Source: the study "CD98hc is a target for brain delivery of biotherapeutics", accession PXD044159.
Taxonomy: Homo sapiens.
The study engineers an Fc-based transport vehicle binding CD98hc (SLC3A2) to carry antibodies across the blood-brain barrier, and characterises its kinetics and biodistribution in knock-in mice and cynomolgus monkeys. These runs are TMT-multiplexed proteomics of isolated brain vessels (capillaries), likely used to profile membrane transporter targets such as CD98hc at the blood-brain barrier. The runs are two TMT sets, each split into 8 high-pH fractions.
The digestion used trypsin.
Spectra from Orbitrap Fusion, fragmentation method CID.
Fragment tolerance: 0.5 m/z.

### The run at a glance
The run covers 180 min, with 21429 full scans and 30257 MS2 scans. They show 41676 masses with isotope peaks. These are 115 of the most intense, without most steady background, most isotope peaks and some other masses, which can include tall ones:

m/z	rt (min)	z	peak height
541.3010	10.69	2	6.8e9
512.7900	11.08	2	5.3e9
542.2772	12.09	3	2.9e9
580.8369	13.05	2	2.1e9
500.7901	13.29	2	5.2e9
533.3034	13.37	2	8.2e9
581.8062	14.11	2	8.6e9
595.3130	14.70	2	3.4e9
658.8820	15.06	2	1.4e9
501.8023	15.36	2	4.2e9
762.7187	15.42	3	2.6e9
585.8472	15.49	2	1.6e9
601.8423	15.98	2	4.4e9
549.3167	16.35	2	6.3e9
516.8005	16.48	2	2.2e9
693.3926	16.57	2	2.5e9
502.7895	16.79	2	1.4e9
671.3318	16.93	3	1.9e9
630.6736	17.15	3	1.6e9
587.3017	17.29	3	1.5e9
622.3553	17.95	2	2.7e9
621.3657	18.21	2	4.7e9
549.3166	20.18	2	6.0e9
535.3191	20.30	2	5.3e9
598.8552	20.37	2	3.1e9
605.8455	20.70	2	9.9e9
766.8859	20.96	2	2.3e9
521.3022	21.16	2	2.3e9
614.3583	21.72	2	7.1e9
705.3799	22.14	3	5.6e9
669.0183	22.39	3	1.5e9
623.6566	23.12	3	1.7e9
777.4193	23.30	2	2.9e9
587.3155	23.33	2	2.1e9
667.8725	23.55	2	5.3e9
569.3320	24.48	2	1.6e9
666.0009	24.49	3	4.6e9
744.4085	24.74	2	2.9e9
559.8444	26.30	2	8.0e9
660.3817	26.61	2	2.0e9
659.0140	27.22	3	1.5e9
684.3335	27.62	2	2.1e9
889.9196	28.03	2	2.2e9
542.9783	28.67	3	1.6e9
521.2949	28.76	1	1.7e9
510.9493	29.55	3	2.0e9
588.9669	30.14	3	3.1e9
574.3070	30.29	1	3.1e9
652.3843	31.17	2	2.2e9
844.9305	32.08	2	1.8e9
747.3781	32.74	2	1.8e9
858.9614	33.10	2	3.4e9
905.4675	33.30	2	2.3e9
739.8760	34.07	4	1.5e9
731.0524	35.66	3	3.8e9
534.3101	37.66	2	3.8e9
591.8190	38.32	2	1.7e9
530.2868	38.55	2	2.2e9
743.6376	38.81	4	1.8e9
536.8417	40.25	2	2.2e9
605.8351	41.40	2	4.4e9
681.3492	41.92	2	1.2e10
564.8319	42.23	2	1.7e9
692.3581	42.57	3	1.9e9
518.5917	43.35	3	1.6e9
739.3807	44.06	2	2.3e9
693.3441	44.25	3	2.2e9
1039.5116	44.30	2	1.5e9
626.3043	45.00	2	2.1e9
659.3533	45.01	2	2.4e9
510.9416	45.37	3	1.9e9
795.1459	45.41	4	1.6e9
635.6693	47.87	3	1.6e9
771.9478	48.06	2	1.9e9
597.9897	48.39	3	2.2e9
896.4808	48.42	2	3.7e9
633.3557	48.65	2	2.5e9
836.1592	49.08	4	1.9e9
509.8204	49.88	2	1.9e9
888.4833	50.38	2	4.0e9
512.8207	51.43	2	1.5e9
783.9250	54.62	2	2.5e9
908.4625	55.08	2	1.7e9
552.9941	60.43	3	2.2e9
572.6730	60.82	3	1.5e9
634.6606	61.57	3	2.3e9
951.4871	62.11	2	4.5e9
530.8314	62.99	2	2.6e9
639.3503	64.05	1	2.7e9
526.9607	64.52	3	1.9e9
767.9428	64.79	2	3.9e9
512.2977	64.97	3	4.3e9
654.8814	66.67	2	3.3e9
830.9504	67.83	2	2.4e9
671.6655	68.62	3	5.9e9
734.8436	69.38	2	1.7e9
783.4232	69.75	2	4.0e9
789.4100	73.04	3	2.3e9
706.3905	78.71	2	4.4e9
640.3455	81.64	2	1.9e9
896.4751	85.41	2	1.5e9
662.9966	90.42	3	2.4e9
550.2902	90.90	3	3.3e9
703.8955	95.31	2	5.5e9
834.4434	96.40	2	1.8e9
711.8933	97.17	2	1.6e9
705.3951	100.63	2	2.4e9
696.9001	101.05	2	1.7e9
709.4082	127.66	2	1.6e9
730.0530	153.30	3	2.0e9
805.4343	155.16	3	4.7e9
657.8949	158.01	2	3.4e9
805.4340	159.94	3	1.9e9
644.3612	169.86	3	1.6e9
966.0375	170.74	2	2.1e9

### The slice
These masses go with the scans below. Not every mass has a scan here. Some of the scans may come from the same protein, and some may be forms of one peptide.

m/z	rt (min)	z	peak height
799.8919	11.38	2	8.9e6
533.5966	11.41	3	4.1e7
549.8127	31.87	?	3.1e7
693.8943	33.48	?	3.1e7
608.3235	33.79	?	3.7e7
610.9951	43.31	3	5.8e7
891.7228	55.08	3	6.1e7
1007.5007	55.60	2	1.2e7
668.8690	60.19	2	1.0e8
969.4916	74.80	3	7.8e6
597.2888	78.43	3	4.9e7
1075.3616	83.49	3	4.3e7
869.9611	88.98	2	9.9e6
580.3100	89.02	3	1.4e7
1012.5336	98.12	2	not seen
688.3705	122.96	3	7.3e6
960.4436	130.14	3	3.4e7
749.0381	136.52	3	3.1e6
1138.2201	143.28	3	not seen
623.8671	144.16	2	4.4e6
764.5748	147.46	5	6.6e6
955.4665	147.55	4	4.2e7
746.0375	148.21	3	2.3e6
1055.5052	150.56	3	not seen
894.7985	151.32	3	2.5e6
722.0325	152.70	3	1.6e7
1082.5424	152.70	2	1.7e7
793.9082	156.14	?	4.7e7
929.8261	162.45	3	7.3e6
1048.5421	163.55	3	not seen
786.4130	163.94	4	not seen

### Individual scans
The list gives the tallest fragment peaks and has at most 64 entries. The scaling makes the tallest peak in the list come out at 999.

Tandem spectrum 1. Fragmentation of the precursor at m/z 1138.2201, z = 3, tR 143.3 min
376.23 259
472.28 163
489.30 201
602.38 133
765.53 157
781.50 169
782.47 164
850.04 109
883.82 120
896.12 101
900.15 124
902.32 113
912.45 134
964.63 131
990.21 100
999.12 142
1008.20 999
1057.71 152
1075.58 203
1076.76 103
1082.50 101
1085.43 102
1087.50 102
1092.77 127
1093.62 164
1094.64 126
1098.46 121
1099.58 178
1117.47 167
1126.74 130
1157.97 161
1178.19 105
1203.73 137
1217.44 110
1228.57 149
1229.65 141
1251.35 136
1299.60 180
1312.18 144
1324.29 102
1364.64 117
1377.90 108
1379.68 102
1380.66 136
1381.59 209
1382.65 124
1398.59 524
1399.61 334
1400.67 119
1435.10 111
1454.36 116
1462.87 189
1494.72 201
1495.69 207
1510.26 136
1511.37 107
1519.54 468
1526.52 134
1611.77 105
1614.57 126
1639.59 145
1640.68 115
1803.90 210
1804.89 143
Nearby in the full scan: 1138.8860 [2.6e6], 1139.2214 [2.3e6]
Peaks accounted for:
y1 376.23
y2 489.30
y4 765.53
y5 912.45
y6 1075.58
y7 1203.73
y11 1611.77
y12^2 850.04
y14^2 964.63
y15^2 1008.20
y16^2 1057.71
y18^2 1157.97
y23^2 1435.10
b10 1099.58
b11 1228.57
b12 1299.60
b13 1398.59
b23^2 1251.35
b26^2 1462.87
b27^2 1519.54
y15-H2O^2 999.12
y21-H2O^2 1312.18
b10-NH3 1082.50
b13-H2O 1380.66
b13-NH3 1381.59
b27-H2O^2 1510.26
y3 or y7^2 602.38
y6 iso1 1076.76
b11 iso1 1229.65
b13-NH3 iso1 1382.65
b13 iso1 1399.61
Candidates:
- NSVDELNNNVEAVSQTSSSSFQYM(ox)YLLK(tmt) [0.99]

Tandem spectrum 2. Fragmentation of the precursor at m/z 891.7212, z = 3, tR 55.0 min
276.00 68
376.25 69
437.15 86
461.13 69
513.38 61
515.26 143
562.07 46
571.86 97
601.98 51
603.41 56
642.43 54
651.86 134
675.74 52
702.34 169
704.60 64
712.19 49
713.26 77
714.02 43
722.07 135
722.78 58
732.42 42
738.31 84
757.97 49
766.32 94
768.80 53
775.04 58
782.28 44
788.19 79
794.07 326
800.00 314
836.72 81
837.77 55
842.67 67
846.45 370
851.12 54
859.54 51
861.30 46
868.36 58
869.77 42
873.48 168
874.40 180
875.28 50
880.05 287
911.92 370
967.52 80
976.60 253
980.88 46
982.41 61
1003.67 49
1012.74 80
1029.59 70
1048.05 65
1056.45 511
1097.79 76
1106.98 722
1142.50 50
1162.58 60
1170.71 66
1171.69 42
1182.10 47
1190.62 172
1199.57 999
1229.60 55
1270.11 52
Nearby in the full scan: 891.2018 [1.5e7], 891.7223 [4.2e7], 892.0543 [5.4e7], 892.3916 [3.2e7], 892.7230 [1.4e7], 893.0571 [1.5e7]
Peaks accounted for:
y1 376.25
y2 513.38
y3 642.43
y4 713.26
y5 873.48
y5^2 437.15
y7 1029.59
y7^2 515.26
y8 1142.50
y9^2 651.86
y10^2 702.34
y12^2 846.45
y13^2 911.92
y14^2 976.60
y15^2 1056.45
y16^2 1106.98
y16^3 738.31
y18^2 1199.57
y18^3 800.00
b2 276.00
b4 461.13
b5 562.07
b6 722.07
b8 982.41
b16^2 980.88
y14-H2O^2 967.52
y18-H2O^2 1190.62
y18-H2O^3 794.07
y8^2 or b9^2 571.86
b12^2 or y11^2 766.32
Candidates:
- FQGQTC(cam)EMC(cam)QTC(cam)LGVC(cam)AEHK(tmt) [0.99]

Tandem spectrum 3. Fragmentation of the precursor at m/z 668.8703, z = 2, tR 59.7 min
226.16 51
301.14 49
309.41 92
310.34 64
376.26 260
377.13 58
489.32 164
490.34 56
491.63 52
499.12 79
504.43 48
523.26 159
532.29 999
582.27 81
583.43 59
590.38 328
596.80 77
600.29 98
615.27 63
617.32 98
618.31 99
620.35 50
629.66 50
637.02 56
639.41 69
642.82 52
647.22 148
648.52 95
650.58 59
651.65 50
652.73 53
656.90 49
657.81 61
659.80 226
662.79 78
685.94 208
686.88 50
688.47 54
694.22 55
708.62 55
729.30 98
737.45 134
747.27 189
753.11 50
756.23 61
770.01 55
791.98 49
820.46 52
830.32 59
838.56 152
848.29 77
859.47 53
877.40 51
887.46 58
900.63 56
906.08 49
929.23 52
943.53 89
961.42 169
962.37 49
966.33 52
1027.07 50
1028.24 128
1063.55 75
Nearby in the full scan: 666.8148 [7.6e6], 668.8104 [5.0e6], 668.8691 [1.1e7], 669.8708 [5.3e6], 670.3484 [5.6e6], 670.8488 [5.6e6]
Peaks accounted for:
y1 376.26
y2 489.32
y3 590.38
y4 737.45
y5 838.56
y7 1063.55
y7^2 532.29
y8^2 596.80
b5 499.12
b6 600.29
b7 747.27
b8 848.29
b9 961.42
y5-H2O 820.46
y7-H2O^2 523.26
b6-H2O 582.27
b7-H2O 729.30
b8-H2O 830.32
b9-H2O 943.53
precursor-H2O^2 659.80
y1 iso1 377.13
y2 iso1 490.34
b9 iso1 962.37
Candidates:
- SGEPQTFTLK(tmt) [0.99]

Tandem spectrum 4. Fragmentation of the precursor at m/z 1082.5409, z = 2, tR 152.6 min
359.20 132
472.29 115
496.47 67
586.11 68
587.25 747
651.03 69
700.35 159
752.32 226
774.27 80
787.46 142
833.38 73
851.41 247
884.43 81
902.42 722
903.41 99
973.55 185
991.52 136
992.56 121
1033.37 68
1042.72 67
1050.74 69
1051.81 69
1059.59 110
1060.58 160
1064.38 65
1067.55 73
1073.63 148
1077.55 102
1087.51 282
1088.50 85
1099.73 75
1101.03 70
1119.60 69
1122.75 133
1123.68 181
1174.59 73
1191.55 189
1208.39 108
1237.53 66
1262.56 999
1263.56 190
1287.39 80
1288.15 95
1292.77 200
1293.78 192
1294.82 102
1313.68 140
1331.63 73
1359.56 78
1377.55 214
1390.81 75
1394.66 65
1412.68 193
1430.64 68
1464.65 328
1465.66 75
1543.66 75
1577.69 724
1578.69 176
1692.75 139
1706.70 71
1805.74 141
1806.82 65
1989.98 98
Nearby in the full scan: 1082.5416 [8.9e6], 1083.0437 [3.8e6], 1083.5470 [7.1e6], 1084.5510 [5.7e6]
Peaks accounted for:
y6 752.32
y7 851.41
y9 1077.55
y10 1191.55
y11 1262.56
y12 1377.55
y13 1464.65
y14 1577.69
y15 1692.75
y16 1805.74
b1 359.20
b2 472.29
b3 587.25
b4 700.35
b5 787.46
b6 902.42
b7 973.55
b8 1087.51
b10 1313.68
b11 1412.68
b16 1989.98
y7-H2O 833.38
y10-NH3 1174.59
y12-H2O 1359.56
b6-H2O 884.43
b11-H2O 1394.66
precursor-H2O^2 1073.63
b8 iso1 1088.50
y11 iso1 1263.56
y13 iso1 1465.66
y14 iso1 1578.69
y16 iso1 1806.82
Candidates:
- (tmt)-ELDLSDANPEVTMTMLR [0.99]

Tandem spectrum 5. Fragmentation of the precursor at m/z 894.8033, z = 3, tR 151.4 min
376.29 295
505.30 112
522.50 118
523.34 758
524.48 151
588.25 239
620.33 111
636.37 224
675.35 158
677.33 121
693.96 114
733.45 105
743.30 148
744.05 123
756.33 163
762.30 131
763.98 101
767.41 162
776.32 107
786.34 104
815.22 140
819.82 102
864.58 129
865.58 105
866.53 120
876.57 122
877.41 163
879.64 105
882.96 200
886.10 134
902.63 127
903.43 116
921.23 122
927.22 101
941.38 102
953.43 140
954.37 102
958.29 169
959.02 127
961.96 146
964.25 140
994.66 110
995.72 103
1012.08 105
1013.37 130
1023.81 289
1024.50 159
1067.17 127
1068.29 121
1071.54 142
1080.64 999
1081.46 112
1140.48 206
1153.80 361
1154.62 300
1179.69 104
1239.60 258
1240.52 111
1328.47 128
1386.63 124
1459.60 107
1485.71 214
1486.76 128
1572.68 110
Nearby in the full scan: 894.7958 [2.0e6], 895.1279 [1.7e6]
Peaks accounted for:
y1 376.29
y2 523.34
y3 636.37
y4 767.41
y6 953.43
b3 588.25
b9 1140.48
b10 1239.60
b10^2 620.33
b11 1386.63
b11^2 693.96
b12 1485.71
b12^2 743.30
b18^2 1080.64
y2-H2O 505.30
b18-H2O^2 1071.54
b19^2 or y19-H2O^2 1153.80
y2 iso1 524.48
y6 iso1 954.37
b10 iso1 1240.52
b12 iso1 1486.76
Candidates:
- (tmt)-ETQPGGQNVVFVDEGEMIFK(tmt) [0.99]

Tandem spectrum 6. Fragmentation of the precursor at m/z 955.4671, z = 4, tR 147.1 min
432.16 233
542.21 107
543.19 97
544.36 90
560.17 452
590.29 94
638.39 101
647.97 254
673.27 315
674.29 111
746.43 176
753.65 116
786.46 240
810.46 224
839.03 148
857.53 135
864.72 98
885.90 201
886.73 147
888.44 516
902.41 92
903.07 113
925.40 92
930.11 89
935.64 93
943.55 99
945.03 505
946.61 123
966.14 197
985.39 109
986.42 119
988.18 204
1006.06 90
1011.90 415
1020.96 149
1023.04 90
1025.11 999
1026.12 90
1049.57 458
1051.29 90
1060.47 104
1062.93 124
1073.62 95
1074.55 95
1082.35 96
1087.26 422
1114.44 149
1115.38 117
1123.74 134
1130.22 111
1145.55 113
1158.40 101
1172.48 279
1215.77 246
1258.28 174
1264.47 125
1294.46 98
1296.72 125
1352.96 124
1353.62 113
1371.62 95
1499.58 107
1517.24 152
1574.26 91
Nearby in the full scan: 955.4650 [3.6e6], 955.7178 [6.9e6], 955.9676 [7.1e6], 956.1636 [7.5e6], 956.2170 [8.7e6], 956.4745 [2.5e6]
Peaks accounted for:
y3 432.16
y4 560.17
y5 673.27
y6 786.46
y7 857.53
y8 986.42
y9 1114.44
y15^2 885.90
y16^2 966.14
b10^2 590.29
b11 1294.46
b11^2 647.97
b14^2 810.46
b15^2 839.03
b16^2 888.44
b17^2 945.03
b18^2 1025.11
b19^2 1073.62
b23^2 1296.72
b24^2 1352.96
b27^2 1517.24
y4-H2O 542.21
y5 iso1 674.29
y9 iso1 1115.38
Candidates:
- (tmt)-APDAGGC(cam)LHADPDLGVLC(cam)PTGC(cam)QLQEALLQQER [0.99]

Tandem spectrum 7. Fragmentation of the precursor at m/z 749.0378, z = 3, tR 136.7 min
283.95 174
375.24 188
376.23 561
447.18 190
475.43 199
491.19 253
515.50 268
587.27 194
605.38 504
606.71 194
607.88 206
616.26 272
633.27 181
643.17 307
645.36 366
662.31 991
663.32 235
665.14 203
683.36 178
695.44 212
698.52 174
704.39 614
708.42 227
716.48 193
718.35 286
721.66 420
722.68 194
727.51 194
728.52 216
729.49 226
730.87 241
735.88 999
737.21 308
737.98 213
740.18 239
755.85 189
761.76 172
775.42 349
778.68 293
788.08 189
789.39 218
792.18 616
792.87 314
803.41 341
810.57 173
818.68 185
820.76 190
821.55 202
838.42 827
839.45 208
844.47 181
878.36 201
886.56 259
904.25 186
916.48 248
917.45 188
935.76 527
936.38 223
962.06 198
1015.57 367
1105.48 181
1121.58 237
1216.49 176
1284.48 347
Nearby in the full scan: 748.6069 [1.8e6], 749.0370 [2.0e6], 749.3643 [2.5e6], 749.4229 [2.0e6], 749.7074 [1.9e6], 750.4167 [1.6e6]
Peaks accounted for:
y1 376.23
y2 491.19
y3 605.38
y4 662.31
y5 775.42
y10^2 704.39
y12^2 789.39
b5 838.42
b8 1121.58
b9 1284.48
b9^2 643.17
b10^2 735.88
b11^2 792.18
b12^2 820.76
b13^2 878.36
b14^2 935.76
y3-H2O 587.27
y4 iso1 663.32
b5 iso1 839.45
Candidates:
- (tmt)-N(deam)YC(cam)GLPGEYWLGNDK(tmt) [0.95]

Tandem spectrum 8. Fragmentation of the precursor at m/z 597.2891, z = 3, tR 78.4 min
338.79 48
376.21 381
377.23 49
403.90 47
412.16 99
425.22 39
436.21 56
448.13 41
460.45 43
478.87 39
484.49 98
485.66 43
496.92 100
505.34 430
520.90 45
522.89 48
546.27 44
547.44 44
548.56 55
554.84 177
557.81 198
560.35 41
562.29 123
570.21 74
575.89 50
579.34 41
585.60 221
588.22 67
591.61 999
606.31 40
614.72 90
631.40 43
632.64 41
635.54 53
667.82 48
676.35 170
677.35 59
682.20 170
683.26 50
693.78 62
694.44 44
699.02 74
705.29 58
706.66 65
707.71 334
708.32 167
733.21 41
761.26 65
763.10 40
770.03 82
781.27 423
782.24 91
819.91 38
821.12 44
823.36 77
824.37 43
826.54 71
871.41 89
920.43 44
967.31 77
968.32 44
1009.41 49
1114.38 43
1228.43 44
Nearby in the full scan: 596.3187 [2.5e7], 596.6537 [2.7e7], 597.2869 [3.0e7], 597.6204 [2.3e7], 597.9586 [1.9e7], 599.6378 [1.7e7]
Peaks accounted for:
y1 376.21
y2 562.29
y3 676.35
y4 823.36
y4^2 412.16
y5 1009.41
y5^2 505.34
y6^2 554.84
b7 682.20
b8 781.27
b9 967.31
b9^2 484.49
b10 1114.38
b10^2 557.81
b11 1228.43
b11^2 614.72
b12^2 707.71
precursor-H2O^3 591.61
y1 iso1 377.23
y3 iso1 677.35
b7 iso1 683.26
b8 iso1 782.24
y4 iso1 824.37
b9 iso1 968.32
Candidates:
- HGTDDGVVWM(ox)NWK(tmt) [0.99]

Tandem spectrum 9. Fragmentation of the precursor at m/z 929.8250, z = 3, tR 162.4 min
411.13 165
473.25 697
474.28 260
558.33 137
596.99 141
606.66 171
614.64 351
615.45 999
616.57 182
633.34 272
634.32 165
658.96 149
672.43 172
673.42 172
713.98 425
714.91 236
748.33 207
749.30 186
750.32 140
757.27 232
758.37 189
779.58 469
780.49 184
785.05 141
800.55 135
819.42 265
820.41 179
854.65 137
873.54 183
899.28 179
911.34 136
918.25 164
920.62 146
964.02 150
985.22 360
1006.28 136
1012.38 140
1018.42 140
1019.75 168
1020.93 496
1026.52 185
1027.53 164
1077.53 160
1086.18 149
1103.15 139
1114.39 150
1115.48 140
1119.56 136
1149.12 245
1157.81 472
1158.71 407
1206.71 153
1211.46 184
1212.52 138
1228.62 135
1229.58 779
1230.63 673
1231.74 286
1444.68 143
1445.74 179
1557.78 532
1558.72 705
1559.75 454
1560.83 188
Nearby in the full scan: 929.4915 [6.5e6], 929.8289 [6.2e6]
Peaks accounted for:
y2 473.25
y3 633.34
y4 748.33
y5 819.42
y9 1229.58
y12 1558.72
b4 672.43
b6 873.54
b11 1444.68
b12 1557.78
b12^2 779.58
b18^2 1077.53
b19^2 1157.81
b11-H2O^2 713.98
b14-H2O^2 854.65
y9^2 or y3-H2O 615.45
b9 or y20^2 1228.62
y2 iso1 474.28
y5 iso1 820.41
y9 iso1 1230.63
y12 iso1 1559.75
Candidates:
- (tmt)-TLDLSNNQLSEIPAELADC(cam)PK(tmt) as its M+1 isotope [0.85]

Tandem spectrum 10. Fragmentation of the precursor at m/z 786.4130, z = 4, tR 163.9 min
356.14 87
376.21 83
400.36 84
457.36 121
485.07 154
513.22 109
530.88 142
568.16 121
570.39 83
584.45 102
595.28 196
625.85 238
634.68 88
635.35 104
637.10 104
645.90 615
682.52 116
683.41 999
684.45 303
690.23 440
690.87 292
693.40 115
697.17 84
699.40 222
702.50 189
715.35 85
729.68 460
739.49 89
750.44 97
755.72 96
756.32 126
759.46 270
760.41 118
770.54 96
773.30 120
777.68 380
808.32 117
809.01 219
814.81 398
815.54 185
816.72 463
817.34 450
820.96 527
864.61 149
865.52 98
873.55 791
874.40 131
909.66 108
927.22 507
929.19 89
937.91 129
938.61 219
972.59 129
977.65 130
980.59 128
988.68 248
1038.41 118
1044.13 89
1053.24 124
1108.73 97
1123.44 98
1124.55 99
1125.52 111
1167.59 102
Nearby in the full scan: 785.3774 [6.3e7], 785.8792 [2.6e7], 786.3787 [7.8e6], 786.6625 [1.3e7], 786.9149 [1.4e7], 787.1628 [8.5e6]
Peaks accounted for:
y1 376.21
y6^2 457.36
y9^2 645.90
y12^2 816.72
y13^2 873.55
y14^2 937.91
y15^2 988.68
y16^2 1053.24
y19^3 820.96
b3 513.22
b4 570.39
b5 683.41
b7 909.66
b8 1038.41
b9 1167.59
b15^2 927.22
b16^2 977.65
b2 or y5^2 400.36
y10^2 or y16^3 702.50
b5 iso1 684.45
Candidates:
- (tmt)-GLLGLPEEETELDNLTEFNTAHNK(tmt) [0.99]

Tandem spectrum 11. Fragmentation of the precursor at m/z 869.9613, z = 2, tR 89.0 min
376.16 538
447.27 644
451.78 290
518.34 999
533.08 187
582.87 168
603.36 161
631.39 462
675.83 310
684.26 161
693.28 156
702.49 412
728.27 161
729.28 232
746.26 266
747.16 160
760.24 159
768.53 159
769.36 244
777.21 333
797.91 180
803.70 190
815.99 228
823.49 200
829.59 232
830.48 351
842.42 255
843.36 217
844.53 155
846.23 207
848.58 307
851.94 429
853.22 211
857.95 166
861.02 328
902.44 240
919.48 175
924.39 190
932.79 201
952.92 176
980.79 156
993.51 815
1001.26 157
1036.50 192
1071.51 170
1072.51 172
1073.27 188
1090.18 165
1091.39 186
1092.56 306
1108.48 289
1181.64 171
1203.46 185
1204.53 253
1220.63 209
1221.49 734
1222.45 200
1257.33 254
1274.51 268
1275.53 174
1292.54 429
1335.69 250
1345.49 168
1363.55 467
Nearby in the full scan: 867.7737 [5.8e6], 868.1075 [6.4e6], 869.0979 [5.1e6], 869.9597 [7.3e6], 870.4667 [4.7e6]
Peaks accounted for:
y1 376.16
y2 447.27
y3 518.34
y4 631.39
y5 702.49
y6 830.48
y7 993.51
y8 1092.56
y9 1220.63
y10 1335.69
y12^2 769.36
b7 746.26
b10 1108.48
b11 1221.49
b12 1292.54
b13 1363.55
b7-H2O 728.27
b7-NH3 729.28
b10-NH3 1091.39
b11-H2O 1203.46
b11-NH3 1204.53
b12-H2O 1274.51
b13-H2O 1345.49
precursor-H2O^2 861.02
b7 iso1 747.16
b11 iso1 1222.45
Candidates:
- NSTTDQVYQAIAAK(tmt) [0.99]

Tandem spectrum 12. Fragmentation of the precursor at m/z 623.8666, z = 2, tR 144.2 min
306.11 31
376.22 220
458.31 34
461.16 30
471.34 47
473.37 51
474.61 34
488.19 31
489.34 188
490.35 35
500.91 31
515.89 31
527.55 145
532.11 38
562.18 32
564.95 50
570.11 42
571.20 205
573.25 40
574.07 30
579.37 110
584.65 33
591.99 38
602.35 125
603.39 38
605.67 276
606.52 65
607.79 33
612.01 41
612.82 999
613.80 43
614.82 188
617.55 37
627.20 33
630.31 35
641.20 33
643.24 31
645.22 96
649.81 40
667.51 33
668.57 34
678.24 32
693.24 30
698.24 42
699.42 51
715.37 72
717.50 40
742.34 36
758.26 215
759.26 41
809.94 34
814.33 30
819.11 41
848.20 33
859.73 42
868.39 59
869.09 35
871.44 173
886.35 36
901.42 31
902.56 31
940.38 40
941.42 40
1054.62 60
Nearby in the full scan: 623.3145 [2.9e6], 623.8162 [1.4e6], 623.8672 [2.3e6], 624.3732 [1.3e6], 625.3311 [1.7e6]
Peaks accounted for:
y1 376.22
y2 489.34
y3 602.35
y4 715.37
b4 461.16
b5 532.11
b6 645.22
b7 758.26
b8 871.44
y2-H2O 471.34
b6-H2O 627.20
precursor-H2O^2 614.82
y2 iso1 490.35
y3 iso1 603.39
b7 iso1 759.26
Candidates:
- DVMDALILK(tmt) [0.99]

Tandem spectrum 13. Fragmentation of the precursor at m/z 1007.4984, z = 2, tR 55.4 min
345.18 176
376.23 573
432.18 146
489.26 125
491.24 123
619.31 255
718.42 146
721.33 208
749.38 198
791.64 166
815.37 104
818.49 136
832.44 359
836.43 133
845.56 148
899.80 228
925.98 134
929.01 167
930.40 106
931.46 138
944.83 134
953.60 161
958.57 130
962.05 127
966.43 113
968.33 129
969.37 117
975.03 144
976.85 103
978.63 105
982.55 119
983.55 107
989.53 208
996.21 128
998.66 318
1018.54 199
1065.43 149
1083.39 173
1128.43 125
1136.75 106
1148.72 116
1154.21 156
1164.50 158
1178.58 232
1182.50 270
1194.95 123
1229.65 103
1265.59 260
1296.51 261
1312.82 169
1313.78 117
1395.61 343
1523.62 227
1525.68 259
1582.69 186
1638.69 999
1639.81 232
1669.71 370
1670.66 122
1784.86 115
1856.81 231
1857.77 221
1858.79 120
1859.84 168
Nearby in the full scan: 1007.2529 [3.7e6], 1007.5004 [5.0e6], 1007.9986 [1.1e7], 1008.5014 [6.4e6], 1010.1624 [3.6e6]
Peaks accounted for:
y1 376.23
y2 491.24
y3 619.31
y4 718.42
y5 832.44
y6 931.46
y7 1018.54
y8 1178.58
y9 1265.59
y11 1525.68
y12 1582.69
y13 1669.71
b1 345.18
b2 432.18
b3 489.26
b5 749.38
b6 836.43
b8 1083.39
b9 1182.50
b10 1296.51
b11 1395.61
b12 1523.62
b13 1638.69
y5-NH3 815.37
b6-H2O 818.49
b8-H2O 1065.43
b9-H2O 1164.50
a5 721.33
precursor-H2O^2 998.66
b13 iso1 1639.81
y13 iso1 1670.66
Candidates:
- (tmt)-DSGPYSC(cam)SVNVQDK(tmt) [0.99]

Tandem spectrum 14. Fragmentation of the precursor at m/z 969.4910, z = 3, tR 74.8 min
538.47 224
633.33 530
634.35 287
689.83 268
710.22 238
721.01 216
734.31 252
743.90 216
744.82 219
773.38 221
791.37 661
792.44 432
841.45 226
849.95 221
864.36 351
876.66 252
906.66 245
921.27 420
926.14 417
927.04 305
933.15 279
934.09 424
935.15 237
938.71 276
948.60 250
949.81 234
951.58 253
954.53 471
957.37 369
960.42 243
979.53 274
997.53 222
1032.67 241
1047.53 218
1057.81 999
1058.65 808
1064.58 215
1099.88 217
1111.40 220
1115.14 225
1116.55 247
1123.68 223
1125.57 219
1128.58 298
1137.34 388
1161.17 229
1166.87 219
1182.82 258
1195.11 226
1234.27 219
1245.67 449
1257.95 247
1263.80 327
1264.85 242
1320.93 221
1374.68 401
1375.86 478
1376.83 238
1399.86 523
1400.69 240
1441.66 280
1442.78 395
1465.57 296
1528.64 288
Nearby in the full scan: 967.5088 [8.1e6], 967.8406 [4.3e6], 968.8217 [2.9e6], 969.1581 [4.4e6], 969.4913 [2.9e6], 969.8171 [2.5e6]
Peaks accounted for: -
Candidates: unassigned

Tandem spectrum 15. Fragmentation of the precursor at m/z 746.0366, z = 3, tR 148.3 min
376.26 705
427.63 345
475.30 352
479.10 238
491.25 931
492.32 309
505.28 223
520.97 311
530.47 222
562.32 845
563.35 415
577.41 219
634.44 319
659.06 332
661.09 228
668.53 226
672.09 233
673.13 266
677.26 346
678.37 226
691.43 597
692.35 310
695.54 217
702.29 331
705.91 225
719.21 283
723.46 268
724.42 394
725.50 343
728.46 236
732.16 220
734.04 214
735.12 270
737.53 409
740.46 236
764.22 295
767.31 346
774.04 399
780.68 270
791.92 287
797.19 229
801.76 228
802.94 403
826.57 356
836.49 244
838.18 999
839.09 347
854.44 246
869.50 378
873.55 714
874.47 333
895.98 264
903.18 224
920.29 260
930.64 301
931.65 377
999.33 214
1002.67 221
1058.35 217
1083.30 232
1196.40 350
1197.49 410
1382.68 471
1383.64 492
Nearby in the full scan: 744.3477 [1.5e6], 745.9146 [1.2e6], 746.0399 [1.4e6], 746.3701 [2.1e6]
Peaks accounted for:
y1 376.26
y2 491.25
y3 562.32
y4 691.43
y5 854.44
y6^2 520.97
y7^2 577.41
y8^2 659.06
y10^2 780.68
b6 677.26
b8 920.29
b11 1382.68
b13^2 838.18
b14^2 873.55
y14-H2O^2 1002.67
y2 iso1 492.32
y3 iso1 563.35
y4 iso1 692.35
b11 iso1 1383.64
Candidates:
- ITDAYLDQYLWYEADK(tmt) [0.99]

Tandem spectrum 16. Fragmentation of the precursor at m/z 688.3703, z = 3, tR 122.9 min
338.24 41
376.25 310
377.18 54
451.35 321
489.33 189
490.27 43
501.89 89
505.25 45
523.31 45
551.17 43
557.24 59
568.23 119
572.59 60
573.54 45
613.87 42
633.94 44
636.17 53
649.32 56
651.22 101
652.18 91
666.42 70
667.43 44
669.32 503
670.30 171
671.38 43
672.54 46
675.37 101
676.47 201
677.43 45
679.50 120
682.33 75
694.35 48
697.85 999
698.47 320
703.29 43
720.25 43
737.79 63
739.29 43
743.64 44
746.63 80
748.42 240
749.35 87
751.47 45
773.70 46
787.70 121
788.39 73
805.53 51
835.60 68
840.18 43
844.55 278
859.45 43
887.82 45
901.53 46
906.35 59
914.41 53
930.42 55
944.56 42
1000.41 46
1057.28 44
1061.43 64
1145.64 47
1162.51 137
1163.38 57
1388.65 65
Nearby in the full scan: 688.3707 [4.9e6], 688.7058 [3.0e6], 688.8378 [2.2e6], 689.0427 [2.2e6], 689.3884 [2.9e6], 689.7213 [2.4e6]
Peaks accounted for:
y1 376.25
y2 489.33
y3 675.37
y3^2 338.24
y5 901.53
y5^2 451.35
y6^2 501.89
y9^2 649.32
y10^2 697.85
y11^2 748.42
b6 568.23
b7 669.32
b11 1061.43
b12 1162.51
b14 1388.65
b15^2 787.70
b16^2 844.55
b6-NH3 551.17
b7-H2O 651.22
y1 iso1 377.18
y2 iso1 490.27
b7 iso1 670.30
b12 iso1 1163.38
Candidates:
- DGPNALTPPPTTPEWIK(tmt) [0.99]

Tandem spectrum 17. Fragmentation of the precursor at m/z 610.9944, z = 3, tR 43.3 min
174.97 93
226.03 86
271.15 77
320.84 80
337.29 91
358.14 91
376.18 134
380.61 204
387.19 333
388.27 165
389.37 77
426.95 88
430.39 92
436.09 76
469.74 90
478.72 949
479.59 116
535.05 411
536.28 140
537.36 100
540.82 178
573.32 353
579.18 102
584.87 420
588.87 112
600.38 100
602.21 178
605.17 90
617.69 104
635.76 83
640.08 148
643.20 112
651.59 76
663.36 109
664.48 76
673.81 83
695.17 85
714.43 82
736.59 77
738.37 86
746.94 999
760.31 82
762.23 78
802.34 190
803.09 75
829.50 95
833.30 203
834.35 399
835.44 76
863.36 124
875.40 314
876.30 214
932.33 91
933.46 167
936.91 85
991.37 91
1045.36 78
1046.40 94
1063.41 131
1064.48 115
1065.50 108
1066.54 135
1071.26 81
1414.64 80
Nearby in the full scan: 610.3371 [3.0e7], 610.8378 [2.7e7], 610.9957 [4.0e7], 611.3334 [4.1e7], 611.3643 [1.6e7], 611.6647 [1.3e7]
Peaks accounted for:
y1 376.18
y3^2 337.29
y5^2 430.39
y6^2 478.72
y8^2 584.87
y11^2 746.94
y13^3 573.32
b4 436.09
b6 663.36
b8 875.40
y1-H2O or y7^3 358.14
b7^2 or y4^2 380.61
b5 or y12-H2O^3 535.05
y4 or b7 760.31
precursor-H2O^3 605.17
b8 iso1 876.30
Candidates:
- LPQPVQPDPVSHC(cam)K(tmt) [0.99]

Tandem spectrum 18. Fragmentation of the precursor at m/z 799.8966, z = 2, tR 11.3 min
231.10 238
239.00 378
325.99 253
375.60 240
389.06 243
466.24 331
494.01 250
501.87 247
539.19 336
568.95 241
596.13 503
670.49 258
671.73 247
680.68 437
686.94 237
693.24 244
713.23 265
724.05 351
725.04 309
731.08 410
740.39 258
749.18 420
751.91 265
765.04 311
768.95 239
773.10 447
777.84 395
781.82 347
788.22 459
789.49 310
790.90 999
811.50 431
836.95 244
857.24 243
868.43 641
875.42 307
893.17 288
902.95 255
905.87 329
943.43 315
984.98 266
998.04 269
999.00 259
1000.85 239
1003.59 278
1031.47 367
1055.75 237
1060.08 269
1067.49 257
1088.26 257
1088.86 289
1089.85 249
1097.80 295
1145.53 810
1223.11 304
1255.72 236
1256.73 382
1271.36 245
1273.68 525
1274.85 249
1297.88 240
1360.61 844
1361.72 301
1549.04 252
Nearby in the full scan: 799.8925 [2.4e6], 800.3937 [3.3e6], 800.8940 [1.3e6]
Peaks accounted for:
y2 539.19
y3 596.13
y4 724.05
y5 811.50
y6 868.43
y7 1031.47
y8 1088.26
y9 1145.53
y10 1273.68
y11 1360.61
y11^2 680.68
y12^2 749.18
b2 239.00
b3 325.99
b7 731.08
b8 788.22
b9 875.42
y12-H2O^2 740.39
b5-NH3 494.01
b7-H2O 713.23
b9-H2O 857.24
precursor-H2O^2 790.90
y10 iso1 1274.85
y11 iso1 1361.72
Candidates:
- THSQGGYGSQGYK(tmt) [0.90]

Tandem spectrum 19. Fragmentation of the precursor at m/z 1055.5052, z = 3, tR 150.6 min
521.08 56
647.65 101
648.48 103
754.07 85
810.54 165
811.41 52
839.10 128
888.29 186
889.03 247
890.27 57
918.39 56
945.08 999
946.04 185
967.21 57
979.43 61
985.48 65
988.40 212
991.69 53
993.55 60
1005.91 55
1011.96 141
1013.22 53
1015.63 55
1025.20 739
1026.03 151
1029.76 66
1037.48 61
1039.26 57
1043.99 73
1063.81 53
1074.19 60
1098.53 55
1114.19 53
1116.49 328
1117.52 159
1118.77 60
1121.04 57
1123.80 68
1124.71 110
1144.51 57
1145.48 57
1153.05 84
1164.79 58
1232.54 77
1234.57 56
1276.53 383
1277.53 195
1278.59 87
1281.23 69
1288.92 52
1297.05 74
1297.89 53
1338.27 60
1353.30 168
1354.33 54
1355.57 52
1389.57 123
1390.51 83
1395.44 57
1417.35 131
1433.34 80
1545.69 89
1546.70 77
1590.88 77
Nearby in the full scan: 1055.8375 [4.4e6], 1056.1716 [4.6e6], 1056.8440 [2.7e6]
Relative to scan 6, this peptide measures about 654.35 Da lighter. The peaks in common include that scan's b11^2, b14^2, b15^2, b16^2, b17^2, b18^2 and b24^2.
Peaks accounted for:
y8 918.39
y10 1116.49
y11 1276.53
y12 1389.57
y14 1545.69
b11^2 647.65
b13^2 754.07
b14^2 810.54
b15^2 839.10
b16^2 888.29
b17^2 945.08
b18^2 1025.20
b21^2 1153.05
b22^2 1232.54
b24^2 1353.30
b25^2 1417.35
y10-H2O 1098.53
y10 iso1 1117.52
y11 iso1 1277.53
y12 iso1 1390.51
y14 iso1 1546.70
Candidates:
- (tmt)-APDAGGC(cam)LHADPDLGVLC(cam)PTGC(cam)QLQEAL [0.99]

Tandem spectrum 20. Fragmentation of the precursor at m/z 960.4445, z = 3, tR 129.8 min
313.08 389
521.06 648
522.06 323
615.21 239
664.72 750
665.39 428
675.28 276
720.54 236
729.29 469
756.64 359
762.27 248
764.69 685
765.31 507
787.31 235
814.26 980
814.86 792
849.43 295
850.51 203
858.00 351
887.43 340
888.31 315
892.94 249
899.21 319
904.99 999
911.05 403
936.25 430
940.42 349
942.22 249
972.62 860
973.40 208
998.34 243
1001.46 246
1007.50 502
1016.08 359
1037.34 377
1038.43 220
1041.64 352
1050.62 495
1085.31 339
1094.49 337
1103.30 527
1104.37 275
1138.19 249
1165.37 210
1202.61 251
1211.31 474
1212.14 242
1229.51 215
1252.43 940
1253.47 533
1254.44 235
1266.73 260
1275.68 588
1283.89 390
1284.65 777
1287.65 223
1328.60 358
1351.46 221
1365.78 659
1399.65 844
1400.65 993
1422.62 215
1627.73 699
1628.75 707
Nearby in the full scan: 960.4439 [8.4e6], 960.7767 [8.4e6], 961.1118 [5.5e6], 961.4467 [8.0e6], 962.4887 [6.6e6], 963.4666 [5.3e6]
Peaks accounted for:
y2 313.08
y5 675.28
y6 762.27
y7 849.43
y8 936.25
y9 1037.34
y10 1165.37
y11 1252.43
y12 1351.46
y13 1422.62
b6 887.43
b7 1001.46
b9 1229.51
b10 1328.60
b12^2 764.69
b13 1627.73
b13^2 814.26
b14^2 858.00
b16^2 972.62
b17^2 1016.08
b19^2 1103.30
b22^2 1283.89
b23^2 1365.78
b18-H2O^2 1050.62
y7 iso1 850.51
y9 iso1 1038.43
y11 iso1 1253.47
b13 iso1 1628.75
Candidates:
- (tmt)-NSVDELNNNVEAVSQTSSSSFQYM [0.99]

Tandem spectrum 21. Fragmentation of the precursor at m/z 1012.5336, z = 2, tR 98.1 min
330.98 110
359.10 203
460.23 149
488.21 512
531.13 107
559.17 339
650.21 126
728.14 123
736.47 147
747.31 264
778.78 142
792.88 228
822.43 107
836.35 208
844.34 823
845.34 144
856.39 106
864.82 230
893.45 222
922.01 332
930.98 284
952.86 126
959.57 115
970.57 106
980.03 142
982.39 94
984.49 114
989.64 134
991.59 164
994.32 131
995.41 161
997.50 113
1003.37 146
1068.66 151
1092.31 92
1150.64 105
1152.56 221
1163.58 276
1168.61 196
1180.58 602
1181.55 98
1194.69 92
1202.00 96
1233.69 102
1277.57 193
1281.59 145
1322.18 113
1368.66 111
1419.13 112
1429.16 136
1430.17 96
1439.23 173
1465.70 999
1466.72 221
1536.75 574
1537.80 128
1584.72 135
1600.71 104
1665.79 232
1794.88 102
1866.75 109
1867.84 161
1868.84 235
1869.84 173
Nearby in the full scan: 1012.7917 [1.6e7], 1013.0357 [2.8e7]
Peaks accounted for:
y7 650.21
y8 747.31
y9 844.34
y12 1168.61
y13 1281.59
y14 1368.66
y15 1465.70
y16 1536.75
y17 1665.79
b1 359.10
b2 488.21
b3 559.17
b6 856.39
b9 1180.58
b10 1277.57
b12^2 736.47
b13 1584.72
b13^2 792.88
b16^2 893.45
b17^2 922.01
b7-NH3 995.41
b9-NH3 1163.58
a2 460.23
a3 531.13
a7 984.49
a9 1152.56
precursor-H2O^2 1003.37
y9 iso1 845.34
b9 iso1 1181.55
y15 iso1 1466.72
y16 iso1 1537.80
Candidates:
- (tmt)-EEAPSLRPAPPPISGGGY [0.99]

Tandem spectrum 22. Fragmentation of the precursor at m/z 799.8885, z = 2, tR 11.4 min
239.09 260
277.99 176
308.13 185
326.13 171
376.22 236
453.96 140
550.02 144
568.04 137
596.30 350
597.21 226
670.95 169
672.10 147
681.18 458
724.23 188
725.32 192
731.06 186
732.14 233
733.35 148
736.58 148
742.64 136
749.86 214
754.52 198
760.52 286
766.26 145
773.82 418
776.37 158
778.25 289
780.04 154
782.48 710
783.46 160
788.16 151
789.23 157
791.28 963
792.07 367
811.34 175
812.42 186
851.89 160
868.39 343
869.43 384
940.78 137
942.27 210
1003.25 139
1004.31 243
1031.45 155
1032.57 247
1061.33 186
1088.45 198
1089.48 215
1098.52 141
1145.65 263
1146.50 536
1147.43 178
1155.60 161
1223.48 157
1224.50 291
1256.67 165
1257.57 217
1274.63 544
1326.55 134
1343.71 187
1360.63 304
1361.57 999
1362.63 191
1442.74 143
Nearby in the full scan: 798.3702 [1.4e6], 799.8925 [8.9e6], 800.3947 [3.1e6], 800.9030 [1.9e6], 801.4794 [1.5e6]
The same precursor as scan 18 and at about the same time. The peaks in common include that scan's y3, y4, y5, y6, y7, y8, y9 and y11.
Peaks accounted for:
y1 376.22
y3 596.30
y4 724.23
y5 811.34
y6 868.39
y7 1031.45
y8 1088.45
y9 1145.65
y11 1360.63
y11^2 681.18
b2 239.09
b3 326.13
b8 788.16
b10 1003.25
b12 1223.48
b3-H2O 308.13
precursor-H2O^2 791.28
Candidates:
- THSQGGYGSQGYK(tmt) [0.99]

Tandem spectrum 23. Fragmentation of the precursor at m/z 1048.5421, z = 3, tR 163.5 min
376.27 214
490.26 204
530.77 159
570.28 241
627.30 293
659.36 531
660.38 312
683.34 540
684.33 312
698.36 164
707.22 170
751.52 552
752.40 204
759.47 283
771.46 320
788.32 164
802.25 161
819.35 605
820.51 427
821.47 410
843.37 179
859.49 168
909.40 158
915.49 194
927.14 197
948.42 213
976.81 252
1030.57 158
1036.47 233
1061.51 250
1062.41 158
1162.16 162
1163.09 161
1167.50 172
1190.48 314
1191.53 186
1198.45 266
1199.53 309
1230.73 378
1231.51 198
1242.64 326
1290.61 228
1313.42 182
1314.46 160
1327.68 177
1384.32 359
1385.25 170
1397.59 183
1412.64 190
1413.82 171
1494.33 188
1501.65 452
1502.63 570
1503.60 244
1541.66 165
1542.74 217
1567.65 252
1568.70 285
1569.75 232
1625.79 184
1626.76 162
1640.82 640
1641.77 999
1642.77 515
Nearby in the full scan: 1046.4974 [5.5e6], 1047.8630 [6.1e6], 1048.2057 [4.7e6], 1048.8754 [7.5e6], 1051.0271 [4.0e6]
Peaks accounted for:
y1 376.27
y2 490.26
y3 627.30
y4 698.36
y7 1061.51
y8 1190.48
y19^2 1230.73
y22^3 915.49
b4 570.28
b5 683.34
b7 909.40
b9 1167.50
b11 1397.59
b13 1625.79
b15^2 927.14
b22^2 1327.68
b23^2 1384.32
b5 iso1 684.33
y7 iso1 1062.41
y8 iso1 1191.53
b13 iso1 1626.76
Candidates:
- (tmt)-GLLGLPEEETELDNLTEFN(deam)TAHNK(tmt) [0.50]
- (tmt)-GLLGLPEEETELDN(deam)LTEFNTAHNK(tmt) [0.20]
- (tmt)-GLLGLPEEETELDNLTEFNTAHNK(tmt) as its M+1 isotope [0.15]

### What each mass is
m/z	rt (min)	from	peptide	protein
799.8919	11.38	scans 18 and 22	THSQGGYGSQGYK(tmt)	FARSA
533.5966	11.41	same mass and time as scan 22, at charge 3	THSQGGYGSQGYK(tmt)	FARSA
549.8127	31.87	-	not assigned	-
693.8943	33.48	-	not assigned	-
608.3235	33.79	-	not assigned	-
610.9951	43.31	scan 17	LPQPVQPDPVSHC(cam)K(tmt)	ITGB1
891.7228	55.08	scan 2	FQGQTC(cam)EMC(cam)QTC(cam)LGVC(cam)AEHK(tmt)	ITGB1
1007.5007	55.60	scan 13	(tmt)-DSGPYSC(cam)SVNVQDK(tmt)	ESAM
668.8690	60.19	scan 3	SGEPQTFTLK(tmt)	ITGB1
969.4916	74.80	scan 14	not assigned	-
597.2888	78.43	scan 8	HGTDDGVVWM(ox)NWK(tmt)	FGB
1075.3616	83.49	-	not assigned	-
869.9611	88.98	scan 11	NSTTDQVYQAIAAK(tmt)	SNX27
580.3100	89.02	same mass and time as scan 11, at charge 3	NSTTDQVYQAIAAK(tmt)	SNX27
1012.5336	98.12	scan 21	(tmt)-EEAPSLRPAPPPISGGGY	FGB
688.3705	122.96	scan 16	DGPNALTPPPTTPEWIK(tmt)	ATP1A1
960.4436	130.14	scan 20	(tmt)-NSVDELNNNVEAVSQTSSSSFQYM	FGB
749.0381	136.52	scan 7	(tmt)-N(deam)YC(cam)GLPGEYWLGNDK(tmt)	FGB
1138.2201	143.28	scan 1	NSVDELNNNVEAVSQTSSSSFQYM(ox)YLLK(tmt)	FGB
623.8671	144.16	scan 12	DVMDALILK(tmt)	LRRC47
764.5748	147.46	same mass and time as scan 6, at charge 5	(tmt)-APDAGGC(cam)LHADPDLGVLC(cam)PTGC(cam)QLQEALLQQER	FGB
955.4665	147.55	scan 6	(tmt)-APDAGGC(cam)LHADPDLGVLC(cam)PTGC(cam)QLQEALLQQER	FGB
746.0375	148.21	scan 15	ITDAYLDQYLWYEADK(tmt)	PRPF8
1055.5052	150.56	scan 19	(tmt)-APDAGGC(cam)LHADPDLGVLC(cam)PTGC(cam)QLQEAL	FGB
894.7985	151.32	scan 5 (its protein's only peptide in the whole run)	(tmt)-ETQPGGQNVVFVDEGEMIFK(tmt)	SYTL4 (rests on one peptide)
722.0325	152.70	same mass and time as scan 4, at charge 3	(tmt)-ELDLSDANPEVTMTMLR	ANKFY1
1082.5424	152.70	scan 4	(tmt)-ELDLSDANPEVTMTMLR	ANKFY1
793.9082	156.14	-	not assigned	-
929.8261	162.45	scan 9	(tmt)-TLDLSNNQLSEIPAELADC(cam)PK(tmt) as its M+1 isotope	LRRC47
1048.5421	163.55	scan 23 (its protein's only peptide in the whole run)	(tmt)-GLLGLPEEETELDNLTEFN(deam)TAHNK(tmt) (modification uncertain)	PPP1R8 (rests on one peptide)
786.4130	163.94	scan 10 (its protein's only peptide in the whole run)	(tmt)-GLLGLPEEETELDNLTEFNTAHNK(tmt)	PPP1R8 (rests on one peptide)

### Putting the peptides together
- Scans 1, 6, 7, 8, 19, 20 and 21: 7 peptides of Fibrinogen beta chain (FGB, P02675). These scans cover residues 54-71, 89-121, 125-152, 314-328 and 459-471 of its 491 residues.
- Scans 2, 3 and 17: 3 peptides of Integrin beta-1 (ITGB1, P05556). These scans cover residues 125-134, 625-644 and 679-692 of its 798 residues.
- Scans 9 and 12: 2 peptides of Leucine-rich repeat-containing protein 47 (LRRC47, Q8N1G4). These scans cover residues 206-226 and 494-502 of its 583 residues.